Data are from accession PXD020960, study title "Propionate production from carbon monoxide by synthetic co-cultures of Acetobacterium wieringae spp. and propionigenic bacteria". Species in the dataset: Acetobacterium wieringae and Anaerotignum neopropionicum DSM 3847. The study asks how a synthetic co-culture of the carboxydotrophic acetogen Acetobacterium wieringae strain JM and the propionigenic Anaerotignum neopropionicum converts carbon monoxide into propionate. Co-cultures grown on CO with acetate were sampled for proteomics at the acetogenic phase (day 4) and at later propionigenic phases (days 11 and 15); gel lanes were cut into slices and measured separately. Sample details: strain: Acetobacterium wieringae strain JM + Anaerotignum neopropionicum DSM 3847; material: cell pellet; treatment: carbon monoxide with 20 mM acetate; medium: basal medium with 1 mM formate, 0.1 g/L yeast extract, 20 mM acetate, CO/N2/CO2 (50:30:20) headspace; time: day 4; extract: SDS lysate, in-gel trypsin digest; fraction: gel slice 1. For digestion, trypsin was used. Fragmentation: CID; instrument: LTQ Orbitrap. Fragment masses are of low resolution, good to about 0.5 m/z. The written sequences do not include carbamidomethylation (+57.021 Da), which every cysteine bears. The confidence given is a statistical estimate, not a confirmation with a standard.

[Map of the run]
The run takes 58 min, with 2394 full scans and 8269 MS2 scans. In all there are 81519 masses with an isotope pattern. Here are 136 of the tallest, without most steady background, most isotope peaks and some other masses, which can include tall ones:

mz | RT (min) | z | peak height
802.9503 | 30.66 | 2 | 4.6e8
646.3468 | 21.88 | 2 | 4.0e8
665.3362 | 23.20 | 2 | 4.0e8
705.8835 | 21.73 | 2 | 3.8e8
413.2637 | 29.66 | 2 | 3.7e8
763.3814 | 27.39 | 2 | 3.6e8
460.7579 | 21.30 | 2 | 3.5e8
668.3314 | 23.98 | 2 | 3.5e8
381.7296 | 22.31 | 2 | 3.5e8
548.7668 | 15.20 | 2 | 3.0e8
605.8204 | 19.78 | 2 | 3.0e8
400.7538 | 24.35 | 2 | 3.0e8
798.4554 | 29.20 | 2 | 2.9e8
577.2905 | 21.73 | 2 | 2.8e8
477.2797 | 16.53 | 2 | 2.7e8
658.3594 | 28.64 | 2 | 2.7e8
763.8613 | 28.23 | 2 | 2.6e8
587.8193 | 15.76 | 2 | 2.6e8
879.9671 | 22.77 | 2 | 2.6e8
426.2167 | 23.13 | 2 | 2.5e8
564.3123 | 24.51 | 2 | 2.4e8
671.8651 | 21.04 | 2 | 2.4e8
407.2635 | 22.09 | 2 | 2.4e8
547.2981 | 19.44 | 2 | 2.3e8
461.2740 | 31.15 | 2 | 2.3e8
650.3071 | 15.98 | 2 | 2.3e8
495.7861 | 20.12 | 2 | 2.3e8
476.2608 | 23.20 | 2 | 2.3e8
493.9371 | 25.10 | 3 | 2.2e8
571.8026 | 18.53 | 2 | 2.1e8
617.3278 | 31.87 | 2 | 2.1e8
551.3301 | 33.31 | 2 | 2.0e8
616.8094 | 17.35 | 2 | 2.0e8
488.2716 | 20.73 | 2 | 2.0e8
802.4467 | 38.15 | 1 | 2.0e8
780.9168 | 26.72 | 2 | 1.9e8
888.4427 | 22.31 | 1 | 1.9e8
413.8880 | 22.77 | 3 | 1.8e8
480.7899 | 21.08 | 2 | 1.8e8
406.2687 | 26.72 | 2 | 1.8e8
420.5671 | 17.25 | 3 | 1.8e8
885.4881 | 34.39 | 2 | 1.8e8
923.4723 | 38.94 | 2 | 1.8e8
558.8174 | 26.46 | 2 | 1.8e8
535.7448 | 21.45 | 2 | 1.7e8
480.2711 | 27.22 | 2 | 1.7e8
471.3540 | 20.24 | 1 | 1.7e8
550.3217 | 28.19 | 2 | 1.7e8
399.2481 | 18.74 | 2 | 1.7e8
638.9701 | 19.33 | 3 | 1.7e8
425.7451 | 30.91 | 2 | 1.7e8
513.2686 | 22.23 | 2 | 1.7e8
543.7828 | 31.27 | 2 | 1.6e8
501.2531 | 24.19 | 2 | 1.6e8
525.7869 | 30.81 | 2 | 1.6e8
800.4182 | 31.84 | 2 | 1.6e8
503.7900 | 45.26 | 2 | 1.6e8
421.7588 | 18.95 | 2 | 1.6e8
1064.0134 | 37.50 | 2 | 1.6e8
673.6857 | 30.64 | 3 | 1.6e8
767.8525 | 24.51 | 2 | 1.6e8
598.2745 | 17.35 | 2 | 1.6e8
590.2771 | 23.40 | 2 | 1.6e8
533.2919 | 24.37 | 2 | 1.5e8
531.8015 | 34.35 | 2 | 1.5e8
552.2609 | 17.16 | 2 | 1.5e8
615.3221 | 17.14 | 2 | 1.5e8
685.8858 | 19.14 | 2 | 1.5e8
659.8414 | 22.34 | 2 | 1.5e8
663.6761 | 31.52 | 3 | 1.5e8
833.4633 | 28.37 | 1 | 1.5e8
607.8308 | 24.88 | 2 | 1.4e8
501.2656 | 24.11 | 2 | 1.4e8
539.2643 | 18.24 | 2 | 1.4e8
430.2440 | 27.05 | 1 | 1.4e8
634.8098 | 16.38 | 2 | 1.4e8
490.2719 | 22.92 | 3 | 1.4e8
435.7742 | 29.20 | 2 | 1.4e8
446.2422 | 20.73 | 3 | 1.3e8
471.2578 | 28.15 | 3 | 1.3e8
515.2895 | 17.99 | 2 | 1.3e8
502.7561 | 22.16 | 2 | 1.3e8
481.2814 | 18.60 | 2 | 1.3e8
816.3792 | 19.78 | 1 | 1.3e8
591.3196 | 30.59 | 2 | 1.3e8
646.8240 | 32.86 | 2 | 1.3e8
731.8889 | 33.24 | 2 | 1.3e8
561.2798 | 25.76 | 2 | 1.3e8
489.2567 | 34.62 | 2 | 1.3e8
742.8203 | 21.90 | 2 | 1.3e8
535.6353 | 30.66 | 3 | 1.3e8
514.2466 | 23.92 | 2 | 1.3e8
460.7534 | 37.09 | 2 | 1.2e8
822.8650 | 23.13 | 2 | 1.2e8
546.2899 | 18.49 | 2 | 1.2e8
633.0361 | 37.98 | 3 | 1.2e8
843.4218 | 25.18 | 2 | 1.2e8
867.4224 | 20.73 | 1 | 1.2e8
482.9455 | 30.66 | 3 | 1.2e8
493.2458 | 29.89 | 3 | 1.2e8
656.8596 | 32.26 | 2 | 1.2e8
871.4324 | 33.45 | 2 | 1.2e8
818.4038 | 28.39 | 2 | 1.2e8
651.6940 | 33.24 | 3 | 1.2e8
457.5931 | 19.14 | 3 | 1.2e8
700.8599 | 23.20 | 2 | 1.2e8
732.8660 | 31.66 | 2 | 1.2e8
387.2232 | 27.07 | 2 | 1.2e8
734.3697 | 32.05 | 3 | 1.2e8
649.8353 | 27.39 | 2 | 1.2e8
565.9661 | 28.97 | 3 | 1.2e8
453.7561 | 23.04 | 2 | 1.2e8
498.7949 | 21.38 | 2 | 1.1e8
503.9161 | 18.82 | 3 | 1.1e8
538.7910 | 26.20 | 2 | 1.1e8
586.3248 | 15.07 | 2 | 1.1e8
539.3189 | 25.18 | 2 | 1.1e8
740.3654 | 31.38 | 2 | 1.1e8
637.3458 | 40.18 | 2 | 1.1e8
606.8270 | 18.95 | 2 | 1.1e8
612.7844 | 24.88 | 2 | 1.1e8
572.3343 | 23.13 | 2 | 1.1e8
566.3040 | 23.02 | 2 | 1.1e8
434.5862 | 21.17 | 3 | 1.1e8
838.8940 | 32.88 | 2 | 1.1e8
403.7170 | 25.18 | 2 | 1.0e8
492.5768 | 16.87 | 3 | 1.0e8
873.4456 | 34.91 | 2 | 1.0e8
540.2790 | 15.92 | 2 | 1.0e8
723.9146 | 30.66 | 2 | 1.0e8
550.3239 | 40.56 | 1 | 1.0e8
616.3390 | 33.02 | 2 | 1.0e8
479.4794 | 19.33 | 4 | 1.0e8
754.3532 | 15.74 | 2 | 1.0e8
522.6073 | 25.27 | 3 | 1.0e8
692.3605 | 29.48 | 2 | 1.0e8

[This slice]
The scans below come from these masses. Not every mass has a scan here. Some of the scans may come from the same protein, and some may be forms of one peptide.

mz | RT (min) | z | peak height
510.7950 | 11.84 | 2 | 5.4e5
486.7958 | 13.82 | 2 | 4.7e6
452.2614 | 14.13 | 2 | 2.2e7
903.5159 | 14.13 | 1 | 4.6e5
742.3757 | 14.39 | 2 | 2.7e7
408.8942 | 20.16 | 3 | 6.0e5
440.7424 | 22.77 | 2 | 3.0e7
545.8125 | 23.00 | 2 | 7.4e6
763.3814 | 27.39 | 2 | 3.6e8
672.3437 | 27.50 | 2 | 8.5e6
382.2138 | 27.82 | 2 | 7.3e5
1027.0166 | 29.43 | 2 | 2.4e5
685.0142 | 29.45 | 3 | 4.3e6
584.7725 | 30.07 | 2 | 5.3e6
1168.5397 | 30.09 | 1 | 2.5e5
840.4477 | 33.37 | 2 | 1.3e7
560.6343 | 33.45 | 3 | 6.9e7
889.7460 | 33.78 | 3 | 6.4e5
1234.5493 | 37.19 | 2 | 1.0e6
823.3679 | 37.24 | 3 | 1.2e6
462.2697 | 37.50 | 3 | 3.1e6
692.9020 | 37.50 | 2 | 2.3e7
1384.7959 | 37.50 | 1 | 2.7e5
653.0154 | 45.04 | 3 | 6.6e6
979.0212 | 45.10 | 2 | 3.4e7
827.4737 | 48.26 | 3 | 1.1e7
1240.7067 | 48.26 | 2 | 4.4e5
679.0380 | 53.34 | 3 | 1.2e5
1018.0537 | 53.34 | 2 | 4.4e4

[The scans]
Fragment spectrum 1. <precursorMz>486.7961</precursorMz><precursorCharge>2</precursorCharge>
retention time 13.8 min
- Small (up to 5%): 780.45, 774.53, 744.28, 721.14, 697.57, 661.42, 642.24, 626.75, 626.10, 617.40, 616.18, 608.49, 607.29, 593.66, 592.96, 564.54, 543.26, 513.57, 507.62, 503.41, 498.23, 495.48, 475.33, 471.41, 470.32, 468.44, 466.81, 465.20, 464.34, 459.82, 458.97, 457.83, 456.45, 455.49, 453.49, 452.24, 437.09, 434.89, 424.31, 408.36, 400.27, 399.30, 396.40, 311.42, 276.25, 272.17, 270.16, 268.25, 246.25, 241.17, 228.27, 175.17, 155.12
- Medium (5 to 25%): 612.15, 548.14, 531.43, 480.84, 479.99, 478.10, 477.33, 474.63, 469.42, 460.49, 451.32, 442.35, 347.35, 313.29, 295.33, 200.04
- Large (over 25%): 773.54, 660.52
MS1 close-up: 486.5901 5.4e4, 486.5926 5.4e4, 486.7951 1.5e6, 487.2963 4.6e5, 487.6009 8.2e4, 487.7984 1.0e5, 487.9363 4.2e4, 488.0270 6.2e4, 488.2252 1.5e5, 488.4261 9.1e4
Peptide: AKIEAIATR (high, 99%)
Peaks accounted for: 200.04 (b2), 276.25 (y2), 295.33 (b3-18), 313.29 (b3), 347.35 (y3), 424.31 (b4-18), 451.32 (y8^2), 460.49 (y4), 531.43 (y5), 608.49 (b6-18), 660.52 (y6), 661.42 (y6 isotope), 697.57 (b7), 773.54 (y7), 774.53 (y7 isotope)

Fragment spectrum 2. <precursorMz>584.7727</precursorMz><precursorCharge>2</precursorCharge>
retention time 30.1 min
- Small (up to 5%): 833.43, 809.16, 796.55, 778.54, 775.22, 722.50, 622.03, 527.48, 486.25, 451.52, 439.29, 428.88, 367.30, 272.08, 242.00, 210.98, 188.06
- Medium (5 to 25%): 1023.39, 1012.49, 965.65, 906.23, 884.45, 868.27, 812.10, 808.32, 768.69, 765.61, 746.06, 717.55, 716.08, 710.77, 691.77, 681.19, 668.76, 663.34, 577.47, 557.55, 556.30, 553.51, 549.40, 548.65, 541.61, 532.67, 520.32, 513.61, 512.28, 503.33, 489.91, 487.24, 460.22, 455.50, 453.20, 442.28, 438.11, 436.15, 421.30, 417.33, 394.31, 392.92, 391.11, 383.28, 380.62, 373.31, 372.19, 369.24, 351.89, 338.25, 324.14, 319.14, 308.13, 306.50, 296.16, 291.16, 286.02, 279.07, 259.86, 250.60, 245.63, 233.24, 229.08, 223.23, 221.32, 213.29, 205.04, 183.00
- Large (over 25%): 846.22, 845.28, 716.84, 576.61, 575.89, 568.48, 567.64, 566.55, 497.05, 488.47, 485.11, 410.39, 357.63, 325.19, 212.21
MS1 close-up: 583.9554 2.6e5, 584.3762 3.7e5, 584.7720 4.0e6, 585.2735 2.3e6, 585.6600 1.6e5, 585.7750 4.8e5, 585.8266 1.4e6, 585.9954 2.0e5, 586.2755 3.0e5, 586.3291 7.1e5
Peptide: CYELDMPIK (fairly high, 95%)
Peaks accounted for: 324.14 (b2), 357.63 (y3), 488.47 (y4), 566.55 (b4), 567.64 (b4 isotope), 575.89 (p-18^2), 663.34 (b5-18)

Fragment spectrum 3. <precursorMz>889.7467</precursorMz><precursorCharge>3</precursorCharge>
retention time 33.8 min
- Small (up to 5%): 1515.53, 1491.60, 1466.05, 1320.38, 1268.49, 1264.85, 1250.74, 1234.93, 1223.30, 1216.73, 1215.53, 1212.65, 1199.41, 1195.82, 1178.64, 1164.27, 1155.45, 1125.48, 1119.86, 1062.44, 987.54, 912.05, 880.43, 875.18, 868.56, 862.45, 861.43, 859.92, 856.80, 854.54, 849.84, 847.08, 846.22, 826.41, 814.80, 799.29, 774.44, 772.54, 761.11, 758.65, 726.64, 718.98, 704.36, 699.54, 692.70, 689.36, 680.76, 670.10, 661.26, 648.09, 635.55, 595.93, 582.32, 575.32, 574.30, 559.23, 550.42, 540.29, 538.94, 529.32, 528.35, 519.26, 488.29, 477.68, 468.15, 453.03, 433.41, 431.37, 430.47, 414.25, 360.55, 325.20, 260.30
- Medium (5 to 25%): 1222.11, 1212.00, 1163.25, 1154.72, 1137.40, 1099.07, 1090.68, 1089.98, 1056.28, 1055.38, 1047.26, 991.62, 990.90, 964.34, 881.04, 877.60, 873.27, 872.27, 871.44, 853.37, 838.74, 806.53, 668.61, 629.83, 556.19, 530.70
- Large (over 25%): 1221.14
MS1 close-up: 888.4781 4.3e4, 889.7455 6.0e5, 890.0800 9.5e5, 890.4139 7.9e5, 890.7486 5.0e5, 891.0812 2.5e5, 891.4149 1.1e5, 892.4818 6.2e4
Peptide: LIDESEGTFEYCYELDM[Oxidation]PIKAK (high, 99%)
Peaks accounted for: 530.70 (y9^2), 540.29 (b5-18), 838.74 (y13^2), 912.05 (y14^2), 990.90 (y16^2), 1055.38 (y17^2), 1099.07 (y18^2), 1154.72 (y19-18^2), 1212.00 (y20-18^2), 1221.14 (y20^2)

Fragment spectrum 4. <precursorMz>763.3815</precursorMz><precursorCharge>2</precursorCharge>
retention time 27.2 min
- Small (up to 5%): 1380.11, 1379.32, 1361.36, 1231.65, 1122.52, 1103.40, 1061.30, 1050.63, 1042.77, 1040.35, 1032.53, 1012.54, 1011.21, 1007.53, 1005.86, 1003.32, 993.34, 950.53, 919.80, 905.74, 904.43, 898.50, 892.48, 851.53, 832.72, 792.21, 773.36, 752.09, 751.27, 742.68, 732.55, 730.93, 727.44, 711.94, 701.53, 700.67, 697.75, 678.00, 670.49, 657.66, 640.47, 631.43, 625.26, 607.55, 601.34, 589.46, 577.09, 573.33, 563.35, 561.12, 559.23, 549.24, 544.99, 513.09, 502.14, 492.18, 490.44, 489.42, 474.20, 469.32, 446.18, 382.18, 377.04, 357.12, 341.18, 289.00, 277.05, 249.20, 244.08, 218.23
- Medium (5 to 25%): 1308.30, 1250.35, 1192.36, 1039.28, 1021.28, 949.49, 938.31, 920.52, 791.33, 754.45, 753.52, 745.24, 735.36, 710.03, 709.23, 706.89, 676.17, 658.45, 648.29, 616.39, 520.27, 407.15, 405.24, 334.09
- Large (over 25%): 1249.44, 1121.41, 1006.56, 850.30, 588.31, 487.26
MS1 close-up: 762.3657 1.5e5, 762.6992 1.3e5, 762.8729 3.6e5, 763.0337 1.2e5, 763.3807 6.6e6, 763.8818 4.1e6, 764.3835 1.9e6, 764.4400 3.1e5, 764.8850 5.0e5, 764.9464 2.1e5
Peptide: IYGADGVDFTPTAAK (high, 99%)
Peaks accounted for: 249.20 (a2), 277.05 (b2), 289.00 (y3), 334.09 (b3), 377.04 (a4), 405.24 (b4), 487.26 (y5), 502.14 (b5-18), 520.27 (b5), 559.23 (b6-18), 577.09 (b6), 588.31 (y6), 589.46 (y6 isotope), 616.39 (y13-18^2), 625.26 (y13^2), 676.17 (b7), 706.89 (y14^2), 735.36 (y7), 754.45 (p-18^2), 773.36 (b8-18), 791.33 (b8), 792.21 (b8 isotope), 850.30 (y8), 938.31 (b9), 949.49 (y9), 950.53 (y9 isotope), 1006.56 (y10), 1007.53 (y10 isotope), 1021.28 (b10-18), 1039.28 (b10), 1040.35 (b10 isotope), 1103.40 (y11-18), 1121.41 (y11), 1122.52 (y11 isotope), 1192.36 (y12), 1249.44 (y13), 1250.35 (y13 isotope)

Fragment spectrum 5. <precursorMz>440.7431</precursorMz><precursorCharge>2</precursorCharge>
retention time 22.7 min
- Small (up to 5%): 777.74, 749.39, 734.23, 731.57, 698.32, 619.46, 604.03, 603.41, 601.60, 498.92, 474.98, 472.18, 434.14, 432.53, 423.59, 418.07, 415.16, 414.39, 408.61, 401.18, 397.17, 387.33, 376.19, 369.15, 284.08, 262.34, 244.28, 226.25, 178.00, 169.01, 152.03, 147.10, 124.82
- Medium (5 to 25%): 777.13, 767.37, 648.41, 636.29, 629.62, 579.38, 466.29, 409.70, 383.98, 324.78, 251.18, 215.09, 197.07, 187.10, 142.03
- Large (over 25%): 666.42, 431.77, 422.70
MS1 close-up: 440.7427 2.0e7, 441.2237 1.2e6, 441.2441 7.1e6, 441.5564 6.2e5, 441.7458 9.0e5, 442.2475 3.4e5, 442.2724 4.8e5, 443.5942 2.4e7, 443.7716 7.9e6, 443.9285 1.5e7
Peptide: LTSLGFDK (high, 99%)
Peaks accounted for: 147.10 (y1), 187.10 (a2), 197.07 (b2-18), 215.09 (b2), 244.28 (y2-18), 262.34 (y2), 284.08 (b3-18), 397.17 (b4-18), 415.16 (b4), 431.77 (p-18^2), 466.29 (y4), 579.38 (y5), 619.46 (b6), 648.41 (y6-18), 666.42 (y6), 734.23 (b7), 767.37 (y7)

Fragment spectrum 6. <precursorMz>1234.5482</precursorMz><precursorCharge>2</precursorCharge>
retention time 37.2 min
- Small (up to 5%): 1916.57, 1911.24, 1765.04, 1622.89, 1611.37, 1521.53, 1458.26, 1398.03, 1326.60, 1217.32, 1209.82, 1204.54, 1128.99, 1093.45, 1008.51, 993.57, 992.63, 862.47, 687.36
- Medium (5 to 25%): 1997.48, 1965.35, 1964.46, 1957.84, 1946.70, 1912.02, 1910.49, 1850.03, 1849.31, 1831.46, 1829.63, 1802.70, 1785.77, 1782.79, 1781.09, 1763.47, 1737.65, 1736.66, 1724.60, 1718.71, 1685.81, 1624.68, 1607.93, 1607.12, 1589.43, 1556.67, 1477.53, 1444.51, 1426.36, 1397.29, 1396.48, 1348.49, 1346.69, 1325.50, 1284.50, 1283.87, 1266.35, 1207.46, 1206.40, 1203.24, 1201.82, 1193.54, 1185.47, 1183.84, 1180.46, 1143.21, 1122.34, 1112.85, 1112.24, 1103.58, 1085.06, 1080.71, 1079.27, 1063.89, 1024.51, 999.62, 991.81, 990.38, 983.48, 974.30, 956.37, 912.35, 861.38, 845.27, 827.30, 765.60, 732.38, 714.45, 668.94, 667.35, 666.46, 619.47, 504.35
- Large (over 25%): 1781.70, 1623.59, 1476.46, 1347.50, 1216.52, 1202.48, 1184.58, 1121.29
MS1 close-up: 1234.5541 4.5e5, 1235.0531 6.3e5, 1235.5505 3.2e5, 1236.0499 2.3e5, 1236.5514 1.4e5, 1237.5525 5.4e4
Peptide: LIDESEGTFEYCYELDM[Oxidation]PIK (high, 99%)
Peaks accounted for: 504.35 (y4), 619.47 (y5), 687.36 (b6), 732.38 (y6), 827.30 (b8-18), 845.27 (b8), 861.38 (y7), 862.47 (y7 isotope), 974.30 (b9-18), 999.62 (y16^2), 1024.51 (y8), 1063.89 (y17^2), 1093.45 (a10), 1121.29 (b10 or y18^2), 1184.58 (y9), 1185.47 (y9 isotope), 1266.35 (b11-18), 1284.50 (b11), 1347.50 (y10), 1348.49 (y10 isotope), 1426.36 (b12-18), 1444.51 (b12), 1476.46 (y11), 1477.53 (y11 isotope), 1589.43 (b13-18), 1623.59 (y12), 1624.68 (y12 isotope), 1718.71 (b14-18), 1724.60 (y13), 1736.66 (b14), 1737.65 (b14 isotope), 1781.70 (y14), 1782.79 (y14 isotope), 1910.49 (y15), 1946.70 (b16-18)

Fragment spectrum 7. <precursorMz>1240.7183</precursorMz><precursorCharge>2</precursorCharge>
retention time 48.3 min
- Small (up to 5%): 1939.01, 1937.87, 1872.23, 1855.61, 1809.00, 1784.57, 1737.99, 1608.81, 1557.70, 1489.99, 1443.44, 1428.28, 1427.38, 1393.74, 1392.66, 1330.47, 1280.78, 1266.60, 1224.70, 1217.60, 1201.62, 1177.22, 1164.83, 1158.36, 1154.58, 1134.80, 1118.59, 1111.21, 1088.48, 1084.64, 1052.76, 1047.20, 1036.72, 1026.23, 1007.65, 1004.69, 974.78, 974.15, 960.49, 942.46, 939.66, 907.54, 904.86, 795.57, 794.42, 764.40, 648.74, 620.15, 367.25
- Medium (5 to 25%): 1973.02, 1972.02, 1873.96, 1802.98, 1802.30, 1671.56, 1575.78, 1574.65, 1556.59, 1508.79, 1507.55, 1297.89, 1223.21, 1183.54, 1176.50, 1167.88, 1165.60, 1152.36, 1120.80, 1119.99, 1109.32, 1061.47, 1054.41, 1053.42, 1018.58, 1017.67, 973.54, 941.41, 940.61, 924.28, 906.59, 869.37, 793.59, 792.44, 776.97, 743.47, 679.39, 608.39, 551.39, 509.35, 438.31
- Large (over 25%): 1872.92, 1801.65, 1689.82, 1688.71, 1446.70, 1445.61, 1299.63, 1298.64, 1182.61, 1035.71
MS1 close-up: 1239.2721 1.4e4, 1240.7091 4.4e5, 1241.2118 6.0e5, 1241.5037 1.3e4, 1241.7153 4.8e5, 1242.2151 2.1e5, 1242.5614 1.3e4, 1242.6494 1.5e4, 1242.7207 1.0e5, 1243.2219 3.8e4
Peptide: KLPAVVAINEFPLDTEAELALVK (fairly high, 90%)
Peaks accounted for: 509.35 (b5), 608.39 (b6), 679.39 (b7), 743.47 (y7), 764.40 (a8), 792.44 (b8), 793.59 (b8 isotope), 906.59 (b9), 907.54 (b9 isotope), 973.54 (y9), 1007.65 (a10), 1017.67 (b10-18), 1018.58 (b10-17), 1035.71 (b10), 1036.72 (b10 isotope), 1088.48 (y10), 1119.99 (y21^2), 1154.58 (a11), 1165.60 (b11-17), 1167.88 (b22^2 or y22-18^2), 1182.61 (b11), 1183.54 (b11 isotope), 1201.62 (y11), 1280.78 (y12-18), 1298.64 (y12), 1299.63 (y12 isotope), 1392.66 (b13), 1393.74 (b13 isotope), 1445.61 (y13), 1446.70 (y13 isotope), 1507.55 (b14), 1574.65 (y14), 1575.78 (y14 isotope), 1608.81 (b15), 1688.71 (y15), 1689.82 (y15 isotope), 1737.99 (b16), 1801.65 (y16), 1809.00 (b17), 1872.92 (y17), 1873.96 (y17 isotope), 1937.87 (b18), 1939.01 (b18 isotope), 1972.02 (y18), 1973.02 (y18 isotope)

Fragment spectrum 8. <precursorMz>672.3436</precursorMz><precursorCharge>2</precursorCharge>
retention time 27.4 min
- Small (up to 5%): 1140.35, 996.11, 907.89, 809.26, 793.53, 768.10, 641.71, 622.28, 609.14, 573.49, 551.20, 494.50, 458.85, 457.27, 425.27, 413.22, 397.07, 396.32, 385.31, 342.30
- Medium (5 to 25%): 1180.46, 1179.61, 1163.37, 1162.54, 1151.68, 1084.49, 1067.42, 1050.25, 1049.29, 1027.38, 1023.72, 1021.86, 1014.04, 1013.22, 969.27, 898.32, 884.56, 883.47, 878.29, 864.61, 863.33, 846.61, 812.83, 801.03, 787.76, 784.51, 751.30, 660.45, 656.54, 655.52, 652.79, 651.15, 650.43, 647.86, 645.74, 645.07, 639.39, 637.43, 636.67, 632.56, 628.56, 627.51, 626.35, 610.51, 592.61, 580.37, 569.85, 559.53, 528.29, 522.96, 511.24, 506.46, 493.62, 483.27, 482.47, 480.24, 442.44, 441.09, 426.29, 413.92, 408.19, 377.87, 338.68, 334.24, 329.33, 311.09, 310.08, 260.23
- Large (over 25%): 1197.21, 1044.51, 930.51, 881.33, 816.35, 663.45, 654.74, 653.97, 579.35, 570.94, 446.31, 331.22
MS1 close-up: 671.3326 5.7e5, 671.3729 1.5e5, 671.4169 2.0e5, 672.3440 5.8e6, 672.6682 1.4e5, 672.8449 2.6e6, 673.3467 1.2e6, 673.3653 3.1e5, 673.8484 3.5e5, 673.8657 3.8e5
Peptide: ADLNNENLEALK (high, 99%)
Peaks accounted for: 260.23 (y2), 331.22 (y3), 397.07 (b4-17), 511.24 (b5-17), 522.96 (y9^2), 528.29 (b5), 573.49 (y5), 579.35 (y10^2), 639.39 (b6-18), 663.45 (p-18^2), 816.35 (y7), 884.56 (b8), 930.51 (y8), 1044.51 (y9), 1067.42 (b10-17), 1084.49 (b10), 1179.61 (b11-18), 1180.46 (b11-17)

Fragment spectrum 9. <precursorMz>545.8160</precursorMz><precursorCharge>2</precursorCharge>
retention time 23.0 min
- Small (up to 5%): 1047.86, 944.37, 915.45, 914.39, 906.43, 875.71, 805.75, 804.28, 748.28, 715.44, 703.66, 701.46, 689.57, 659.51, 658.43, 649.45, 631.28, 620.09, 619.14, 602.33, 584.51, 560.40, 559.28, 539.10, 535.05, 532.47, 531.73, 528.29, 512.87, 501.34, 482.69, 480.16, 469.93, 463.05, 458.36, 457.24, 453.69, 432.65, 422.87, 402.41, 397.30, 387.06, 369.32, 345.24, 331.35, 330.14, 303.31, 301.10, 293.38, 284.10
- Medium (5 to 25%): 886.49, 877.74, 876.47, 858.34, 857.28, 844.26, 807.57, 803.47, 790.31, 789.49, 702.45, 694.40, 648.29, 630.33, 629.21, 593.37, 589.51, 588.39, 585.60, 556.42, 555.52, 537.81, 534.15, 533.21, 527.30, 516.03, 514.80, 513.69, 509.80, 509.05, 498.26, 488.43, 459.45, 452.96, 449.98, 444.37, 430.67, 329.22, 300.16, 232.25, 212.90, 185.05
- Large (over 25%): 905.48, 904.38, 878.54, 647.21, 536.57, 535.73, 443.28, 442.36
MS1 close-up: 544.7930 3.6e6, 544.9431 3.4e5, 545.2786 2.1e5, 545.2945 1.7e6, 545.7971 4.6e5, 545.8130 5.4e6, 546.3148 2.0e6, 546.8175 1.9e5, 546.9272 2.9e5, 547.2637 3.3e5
Peptide: IVALTGEIM[Oxidation]K (fairly high, 95%)
Peaks accounted for: 369.32 (a4), 397.30 (b4), 536.57 (p-18^2), 555.52 (b6), 556.42 (b6 isotope), 593.37 (y5), 694.40 (y6), 789.49 (y7-18), 807.57 (y7), 878.54 (y8)

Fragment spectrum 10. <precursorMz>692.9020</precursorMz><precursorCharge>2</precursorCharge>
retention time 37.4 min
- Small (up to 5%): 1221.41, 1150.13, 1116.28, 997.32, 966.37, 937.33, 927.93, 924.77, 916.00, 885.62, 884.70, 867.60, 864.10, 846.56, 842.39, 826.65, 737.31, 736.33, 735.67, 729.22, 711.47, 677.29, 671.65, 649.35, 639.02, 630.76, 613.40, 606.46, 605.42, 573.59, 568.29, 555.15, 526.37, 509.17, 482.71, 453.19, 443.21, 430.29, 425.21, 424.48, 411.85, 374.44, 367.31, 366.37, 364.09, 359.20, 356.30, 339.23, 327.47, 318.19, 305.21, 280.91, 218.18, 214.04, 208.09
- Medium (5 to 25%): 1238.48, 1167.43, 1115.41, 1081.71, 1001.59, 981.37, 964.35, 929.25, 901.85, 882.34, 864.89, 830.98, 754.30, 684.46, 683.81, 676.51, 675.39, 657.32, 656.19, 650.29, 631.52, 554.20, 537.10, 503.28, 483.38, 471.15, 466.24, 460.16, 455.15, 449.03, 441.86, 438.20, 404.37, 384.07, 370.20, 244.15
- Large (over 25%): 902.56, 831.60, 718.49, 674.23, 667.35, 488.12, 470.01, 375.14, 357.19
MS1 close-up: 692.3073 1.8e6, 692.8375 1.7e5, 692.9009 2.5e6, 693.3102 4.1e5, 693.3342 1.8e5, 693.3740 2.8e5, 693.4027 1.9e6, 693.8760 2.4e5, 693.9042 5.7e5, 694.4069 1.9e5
Peptide: LGVNVAISQVWAK (high, 99%)
Peaks accounted for: 218.18 (y2), 356.30 (a4), 367.31 (b4-17), 404.37 (y3), 466.24 (b5-17), 483.38 (b5), 503.28 (y4), 526.37 (a6), 554.20 (b6), 555.15 (b6 isotope), 613.40 (y5-18), 631.52 (y5), 649.35 (b7-18), 650.29 (b7-17), 667.35 (b7), 718.49 (y6), 831.60 (y7), 882.34 (b9), 902.56 (y8), 981.37 (b10), 1001.59 (y9), 1115.41 (y10), 1116.28 (y10 isotope), 1167.43 (b11), 1238.48 (b12)

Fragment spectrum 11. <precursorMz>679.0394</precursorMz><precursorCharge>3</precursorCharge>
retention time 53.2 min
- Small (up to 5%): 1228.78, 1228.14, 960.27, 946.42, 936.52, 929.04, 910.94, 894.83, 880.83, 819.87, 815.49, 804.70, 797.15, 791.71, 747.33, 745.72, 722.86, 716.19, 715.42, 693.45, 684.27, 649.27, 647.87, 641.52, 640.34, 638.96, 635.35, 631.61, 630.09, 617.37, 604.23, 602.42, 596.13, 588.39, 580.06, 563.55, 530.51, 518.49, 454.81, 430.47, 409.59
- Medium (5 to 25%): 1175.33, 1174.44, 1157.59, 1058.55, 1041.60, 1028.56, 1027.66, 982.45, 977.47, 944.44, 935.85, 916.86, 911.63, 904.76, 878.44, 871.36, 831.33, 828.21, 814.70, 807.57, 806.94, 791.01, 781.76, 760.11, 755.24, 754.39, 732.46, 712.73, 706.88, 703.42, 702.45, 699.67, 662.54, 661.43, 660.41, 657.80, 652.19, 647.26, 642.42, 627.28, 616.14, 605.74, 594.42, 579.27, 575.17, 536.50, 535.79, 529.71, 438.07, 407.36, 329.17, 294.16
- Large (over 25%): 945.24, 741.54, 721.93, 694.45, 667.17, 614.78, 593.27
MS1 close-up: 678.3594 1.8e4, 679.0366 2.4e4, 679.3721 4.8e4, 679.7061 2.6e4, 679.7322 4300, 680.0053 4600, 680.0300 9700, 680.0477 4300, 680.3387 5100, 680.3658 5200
Relative to scan 9, the neutral mass is about 944.48 Da heavier. The peaks in common include scan 9's y5, y6, y7 and y8.
Peptide: QVNISAGAGFIVALTGEIM[Oxidation]K (high, 99%)
Peaks accounted for: 294.16 (y2), 407.36 (y3), 529.71 (b11^2), 536.50 (y4), 579.27 (b12^2), 593.27 (y5), 594.42 (y5 isotope), 614.78 (b13^2), 662.54 (b14-18^2), 694.45 (y6), 721.93 (b15^2), 741.54 (b8), 791.01 (y16^2), 807.57 (y7), 878.44 (y8), 904.76 (y18^2), 945.24 (b19^2), 977.47 (y9), 1058.55 (b11), 1157.59 (b12), 1228.78 (b13)

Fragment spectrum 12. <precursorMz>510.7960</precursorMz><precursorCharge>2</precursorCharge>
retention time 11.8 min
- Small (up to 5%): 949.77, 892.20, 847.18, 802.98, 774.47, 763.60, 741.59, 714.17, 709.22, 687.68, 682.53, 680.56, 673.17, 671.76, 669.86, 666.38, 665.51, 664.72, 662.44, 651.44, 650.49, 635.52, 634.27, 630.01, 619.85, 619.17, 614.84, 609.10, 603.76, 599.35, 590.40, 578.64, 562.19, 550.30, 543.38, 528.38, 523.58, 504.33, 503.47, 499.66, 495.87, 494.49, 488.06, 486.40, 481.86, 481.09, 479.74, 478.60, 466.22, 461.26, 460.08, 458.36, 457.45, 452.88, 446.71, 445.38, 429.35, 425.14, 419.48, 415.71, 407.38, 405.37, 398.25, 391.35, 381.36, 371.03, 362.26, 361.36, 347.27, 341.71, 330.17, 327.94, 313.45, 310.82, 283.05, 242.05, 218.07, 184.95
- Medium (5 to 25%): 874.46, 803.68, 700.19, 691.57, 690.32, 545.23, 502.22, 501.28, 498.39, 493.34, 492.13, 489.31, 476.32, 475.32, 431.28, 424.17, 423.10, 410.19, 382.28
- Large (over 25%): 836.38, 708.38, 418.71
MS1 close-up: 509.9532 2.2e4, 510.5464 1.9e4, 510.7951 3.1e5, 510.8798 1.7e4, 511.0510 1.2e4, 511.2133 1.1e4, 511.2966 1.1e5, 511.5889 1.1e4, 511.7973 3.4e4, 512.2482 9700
Peptide: ALKYNGGVAK (high, 99%)
Peaks accounted for: 218.07 (y2), 418.71 (y8^2), 431.28 (y5), 458.36 (b4-18), 475.32 (y9^2), 476.32 (b4), 528.38 (y6-17), 545.23 (y6), 590.40 (b5), 708.38 (y7), 709.22 (y7 isotope), 836.38 (y8), 874.46 (b9)

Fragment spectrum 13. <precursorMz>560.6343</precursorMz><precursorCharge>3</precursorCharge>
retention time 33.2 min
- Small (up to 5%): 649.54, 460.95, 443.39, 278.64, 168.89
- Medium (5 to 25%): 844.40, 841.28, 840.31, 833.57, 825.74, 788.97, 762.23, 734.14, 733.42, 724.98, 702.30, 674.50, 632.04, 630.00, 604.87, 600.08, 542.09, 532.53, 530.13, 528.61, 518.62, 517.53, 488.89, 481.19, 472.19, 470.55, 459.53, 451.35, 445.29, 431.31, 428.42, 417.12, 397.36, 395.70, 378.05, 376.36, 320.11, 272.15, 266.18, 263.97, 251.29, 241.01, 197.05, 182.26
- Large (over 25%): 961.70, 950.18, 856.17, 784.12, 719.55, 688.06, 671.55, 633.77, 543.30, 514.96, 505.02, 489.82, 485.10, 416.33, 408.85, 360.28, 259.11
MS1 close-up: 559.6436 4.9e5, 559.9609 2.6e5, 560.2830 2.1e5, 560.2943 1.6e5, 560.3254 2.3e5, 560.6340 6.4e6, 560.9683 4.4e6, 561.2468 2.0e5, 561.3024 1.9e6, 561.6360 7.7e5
Peptide: LTSLGFDKVPICMAK (high, 99%)
Peaks accounted for: 360.28 (y6^2), 397.36 (b4-18), 530.13 (b10^2), 604.87 (y10^2), 633.77 (y11^2), 719.55 (y6), 733.42 (y13^2), 784.12 (y14^2), 961.70 (b9)

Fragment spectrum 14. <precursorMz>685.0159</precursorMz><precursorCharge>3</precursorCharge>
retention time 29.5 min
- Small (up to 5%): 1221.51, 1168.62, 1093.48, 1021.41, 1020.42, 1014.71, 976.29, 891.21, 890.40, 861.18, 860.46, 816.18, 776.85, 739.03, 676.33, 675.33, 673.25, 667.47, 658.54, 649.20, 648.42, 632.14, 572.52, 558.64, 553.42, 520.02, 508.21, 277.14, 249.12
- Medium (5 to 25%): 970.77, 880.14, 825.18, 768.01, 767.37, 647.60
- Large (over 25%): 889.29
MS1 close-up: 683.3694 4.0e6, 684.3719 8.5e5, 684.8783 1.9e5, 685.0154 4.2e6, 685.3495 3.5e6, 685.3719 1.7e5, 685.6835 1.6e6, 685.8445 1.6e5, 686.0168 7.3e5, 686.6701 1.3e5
Against scan 4, this peptide measures about 527.28 Da heavier. Shared peaks include that scan's b2. Moved by the same mass, divided by the ion's charge: that scan's y5 to 1014.71 (y9 here), y13^2 to 889.29 (y17^2 here), y14^2 to 970.77 (y18^2 here).
Peptide: IYGADGVDFTPTAAKEIER (high, 99%)
Peaks accounted for: 249.12 (a2), 277.14 (b2), 508.21 (y9^2), 632.14 (y11^2), 647.60 (y18^3), 739.03 (y13^2), 767.37 (y14^2), 825.18 (y15^2), 860.46 (y16^2), 880.14 (y17-18^2), 889.29 (y17^2), 970.77 (y18^2), 1014.71 (y9)

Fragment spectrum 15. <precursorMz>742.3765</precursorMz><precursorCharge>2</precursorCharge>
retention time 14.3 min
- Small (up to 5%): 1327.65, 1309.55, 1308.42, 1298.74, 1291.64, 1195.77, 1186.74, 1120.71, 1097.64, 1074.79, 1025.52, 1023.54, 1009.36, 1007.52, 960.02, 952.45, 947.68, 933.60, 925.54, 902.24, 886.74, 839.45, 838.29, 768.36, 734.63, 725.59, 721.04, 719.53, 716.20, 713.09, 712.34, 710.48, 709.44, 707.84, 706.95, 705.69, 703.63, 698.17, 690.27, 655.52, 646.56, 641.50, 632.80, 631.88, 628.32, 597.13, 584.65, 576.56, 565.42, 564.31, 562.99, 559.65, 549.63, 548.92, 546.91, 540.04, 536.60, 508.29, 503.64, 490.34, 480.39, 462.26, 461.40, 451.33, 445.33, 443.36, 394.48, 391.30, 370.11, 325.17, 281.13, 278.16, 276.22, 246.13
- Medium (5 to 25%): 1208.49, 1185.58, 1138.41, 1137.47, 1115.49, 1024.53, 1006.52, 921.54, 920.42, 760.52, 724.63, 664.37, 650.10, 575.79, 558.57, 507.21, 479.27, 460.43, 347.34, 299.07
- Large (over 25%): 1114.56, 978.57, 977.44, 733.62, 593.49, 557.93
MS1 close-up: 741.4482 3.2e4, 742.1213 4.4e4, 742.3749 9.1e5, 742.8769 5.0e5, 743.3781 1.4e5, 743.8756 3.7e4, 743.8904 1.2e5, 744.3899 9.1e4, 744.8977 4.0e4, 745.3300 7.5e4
Peptide: ANIAHGCNSVIATR (medium, 70%) / ANIAHGCNSVLATR (very low, 25%)
Mass alone cannot separate the I and L versions.
Peaks accounted for (top candidate): 299.07 (b3), 347.34 (y3), 370.11 (b4), 460.43 (y4), 461.40 (y4 isotope), 479.27 (a5), 490.34 (b5-17), 507.21 (b5), 508.29 (b5 isotope), 557.93 (y10^2), 564.31 (b6), 565.42 (b6 isotope), 593.49 (y11^2), 650.10 (y12^2), 706.95 (y13^2), 733.62 (p-18^2), 760.52 (y7), 838.29 (b8), 920.42 (y8), 921.54 (y8 isotope), 977.44 (y9), 978.57 (y9 isotope), 1006.52 (b10-18), 1024.53 (b10), 1025.52 (b10 isotope), 1114.56 (y10), 1115.49 (y10 isotope), 1137.47 (b11), 1138.41 (b11 isotope), 1185.58 (y11), 1186.74 (y11 isotope), 1208.49 (b12), 1309.55 (b13)

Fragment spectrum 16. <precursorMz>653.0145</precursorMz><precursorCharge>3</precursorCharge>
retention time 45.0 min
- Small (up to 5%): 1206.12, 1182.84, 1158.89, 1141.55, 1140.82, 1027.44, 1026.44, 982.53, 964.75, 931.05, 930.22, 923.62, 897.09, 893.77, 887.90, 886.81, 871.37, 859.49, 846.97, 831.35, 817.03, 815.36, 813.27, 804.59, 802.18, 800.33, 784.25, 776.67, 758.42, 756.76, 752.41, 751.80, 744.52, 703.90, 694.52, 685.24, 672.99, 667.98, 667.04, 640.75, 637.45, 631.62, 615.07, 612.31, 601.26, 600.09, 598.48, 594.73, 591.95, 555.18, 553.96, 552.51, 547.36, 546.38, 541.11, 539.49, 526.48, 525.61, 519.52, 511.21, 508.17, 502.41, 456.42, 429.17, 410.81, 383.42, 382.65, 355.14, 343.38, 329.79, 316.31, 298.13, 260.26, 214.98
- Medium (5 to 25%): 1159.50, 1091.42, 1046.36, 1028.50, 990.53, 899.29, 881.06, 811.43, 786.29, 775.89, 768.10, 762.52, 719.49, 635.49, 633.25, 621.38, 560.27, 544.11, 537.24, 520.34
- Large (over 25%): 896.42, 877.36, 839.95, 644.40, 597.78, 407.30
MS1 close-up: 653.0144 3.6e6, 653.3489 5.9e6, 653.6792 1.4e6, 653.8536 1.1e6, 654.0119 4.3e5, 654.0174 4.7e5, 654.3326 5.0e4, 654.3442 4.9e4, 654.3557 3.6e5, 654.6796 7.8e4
Peptide: VPAAEKIDVDENGVIAGLF (high, 99%)
Peaks accounted for: 407.30 (y4), 520.34 (y5), 719.49 (b14^2), 775.89 (b15^2), 811.43 (b16^2), 839.95 (b17^2), 881.06 (y17^2), 896.42 (b18^2)

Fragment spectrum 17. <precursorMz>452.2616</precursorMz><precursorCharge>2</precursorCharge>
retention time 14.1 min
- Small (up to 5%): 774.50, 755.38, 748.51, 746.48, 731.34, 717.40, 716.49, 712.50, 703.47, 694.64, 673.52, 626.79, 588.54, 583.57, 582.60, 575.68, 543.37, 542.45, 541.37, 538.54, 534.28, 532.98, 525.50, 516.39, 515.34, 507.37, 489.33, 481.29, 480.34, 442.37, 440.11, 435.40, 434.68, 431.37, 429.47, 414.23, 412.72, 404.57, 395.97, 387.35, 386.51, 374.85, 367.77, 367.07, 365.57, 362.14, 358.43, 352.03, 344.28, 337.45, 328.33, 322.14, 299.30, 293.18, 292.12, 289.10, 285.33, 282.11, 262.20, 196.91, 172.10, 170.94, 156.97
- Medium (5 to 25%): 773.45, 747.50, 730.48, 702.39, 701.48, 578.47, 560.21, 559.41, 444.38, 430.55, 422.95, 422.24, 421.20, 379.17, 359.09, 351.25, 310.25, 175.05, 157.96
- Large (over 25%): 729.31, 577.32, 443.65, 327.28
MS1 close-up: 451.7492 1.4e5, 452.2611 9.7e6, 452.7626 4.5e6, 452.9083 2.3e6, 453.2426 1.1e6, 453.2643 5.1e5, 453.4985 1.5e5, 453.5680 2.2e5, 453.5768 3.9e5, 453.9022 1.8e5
Peptide: LGRPTGFR (high, 99%)
Peaks accounted for: 157.96 (y1-17), 175.05 (y1), 289.10 (y5^2), 310.25 (b3-17), 327.28 (b3), 379.17 (y3), 443.65 (p-18^2), 480.34 (y4), 481.29 (y4 isotope), 577.32 (y5), 578.47 (y5 isotope), 729.31 (b7), 730.48 (b7 isotope), 773.45 (y7-17), 774.50 (y7-17 isotope)

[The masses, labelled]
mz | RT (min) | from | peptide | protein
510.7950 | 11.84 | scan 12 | ALKYNGGVAK | fhs
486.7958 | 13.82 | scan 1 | AKIEAIATR | fhs
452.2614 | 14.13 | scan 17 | LGRPTGFR | fhs
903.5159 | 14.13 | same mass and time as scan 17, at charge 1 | LGRPTGFR | fhs
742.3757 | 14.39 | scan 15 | ANIAHGCNSVIATR (I or L uncertain) | fhs
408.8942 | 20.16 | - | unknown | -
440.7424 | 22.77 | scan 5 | LTSLGFDK | fhs
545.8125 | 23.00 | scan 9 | IVALTGEIM[Oxidation]K | fhs
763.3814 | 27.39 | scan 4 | IYGADGVDFTPTAAK | fhs
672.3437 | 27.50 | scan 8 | ADLNNENLEALK | fhs
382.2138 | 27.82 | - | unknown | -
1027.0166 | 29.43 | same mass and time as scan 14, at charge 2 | IYGADGVDFTPTAAKEIER | fhs
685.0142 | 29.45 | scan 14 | IYGADGVDFTPTAAKEIER | fhs
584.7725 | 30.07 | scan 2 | CYELDMPIK | fhs
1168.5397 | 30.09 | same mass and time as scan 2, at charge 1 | CYELDMPIK | fhs
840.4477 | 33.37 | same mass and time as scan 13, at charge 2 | LTSLGFDKVPICMAK | fhs
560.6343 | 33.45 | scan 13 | LTSLGFDKVPICMAK | fhs
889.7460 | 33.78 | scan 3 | LIDESEGTFEYCYELDM[Oxidation]PIKAK | fhs
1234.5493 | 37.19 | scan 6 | LIDESEGTFEYCYELDM[Oxidation]PIK | fhs
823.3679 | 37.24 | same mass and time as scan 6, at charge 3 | LIDESEGTFEYCYELDM[Oxidation]PIK | fhs
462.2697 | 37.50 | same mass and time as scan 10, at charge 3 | LGVNVAISQVWAK | fhs
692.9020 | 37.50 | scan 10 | LGVNVAISQVWAK | fhs
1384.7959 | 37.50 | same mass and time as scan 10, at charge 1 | LGVNVAISQVWAK | fhs
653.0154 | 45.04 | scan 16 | VPAAEKIDVDENGVIAGLF | fhs
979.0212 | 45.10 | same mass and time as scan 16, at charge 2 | VPAAEKIDVDENGVIAGLF | fhs
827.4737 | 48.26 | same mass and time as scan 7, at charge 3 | KLPAVVAINEFPLDTEAELALVK | fhs
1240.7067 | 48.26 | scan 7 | KLPAVVAINEFPLDTEAELALVK | fhs
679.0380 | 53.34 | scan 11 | QVNISAGAGFIVALTGEIM[Oxidation]K | fhs
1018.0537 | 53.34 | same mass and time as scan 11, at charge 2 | QVNISAGAGFIVALTGEIM[Oxidation]K | fhs

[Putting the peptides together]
- Scans 1, 2, 3, 4, 5, 6, 7, 8, 9, 10, 11, 12, 13, 14, 15, 16 and 17: 17 peptides of Formate--tetrahydrofolate ligase (fhs, A0ABY6HCB1). These scans cover residues 274-287, 334-355, 373-395, 401-413, 428-490, 502-509, 514-533 and 540-558 of its 558 residues.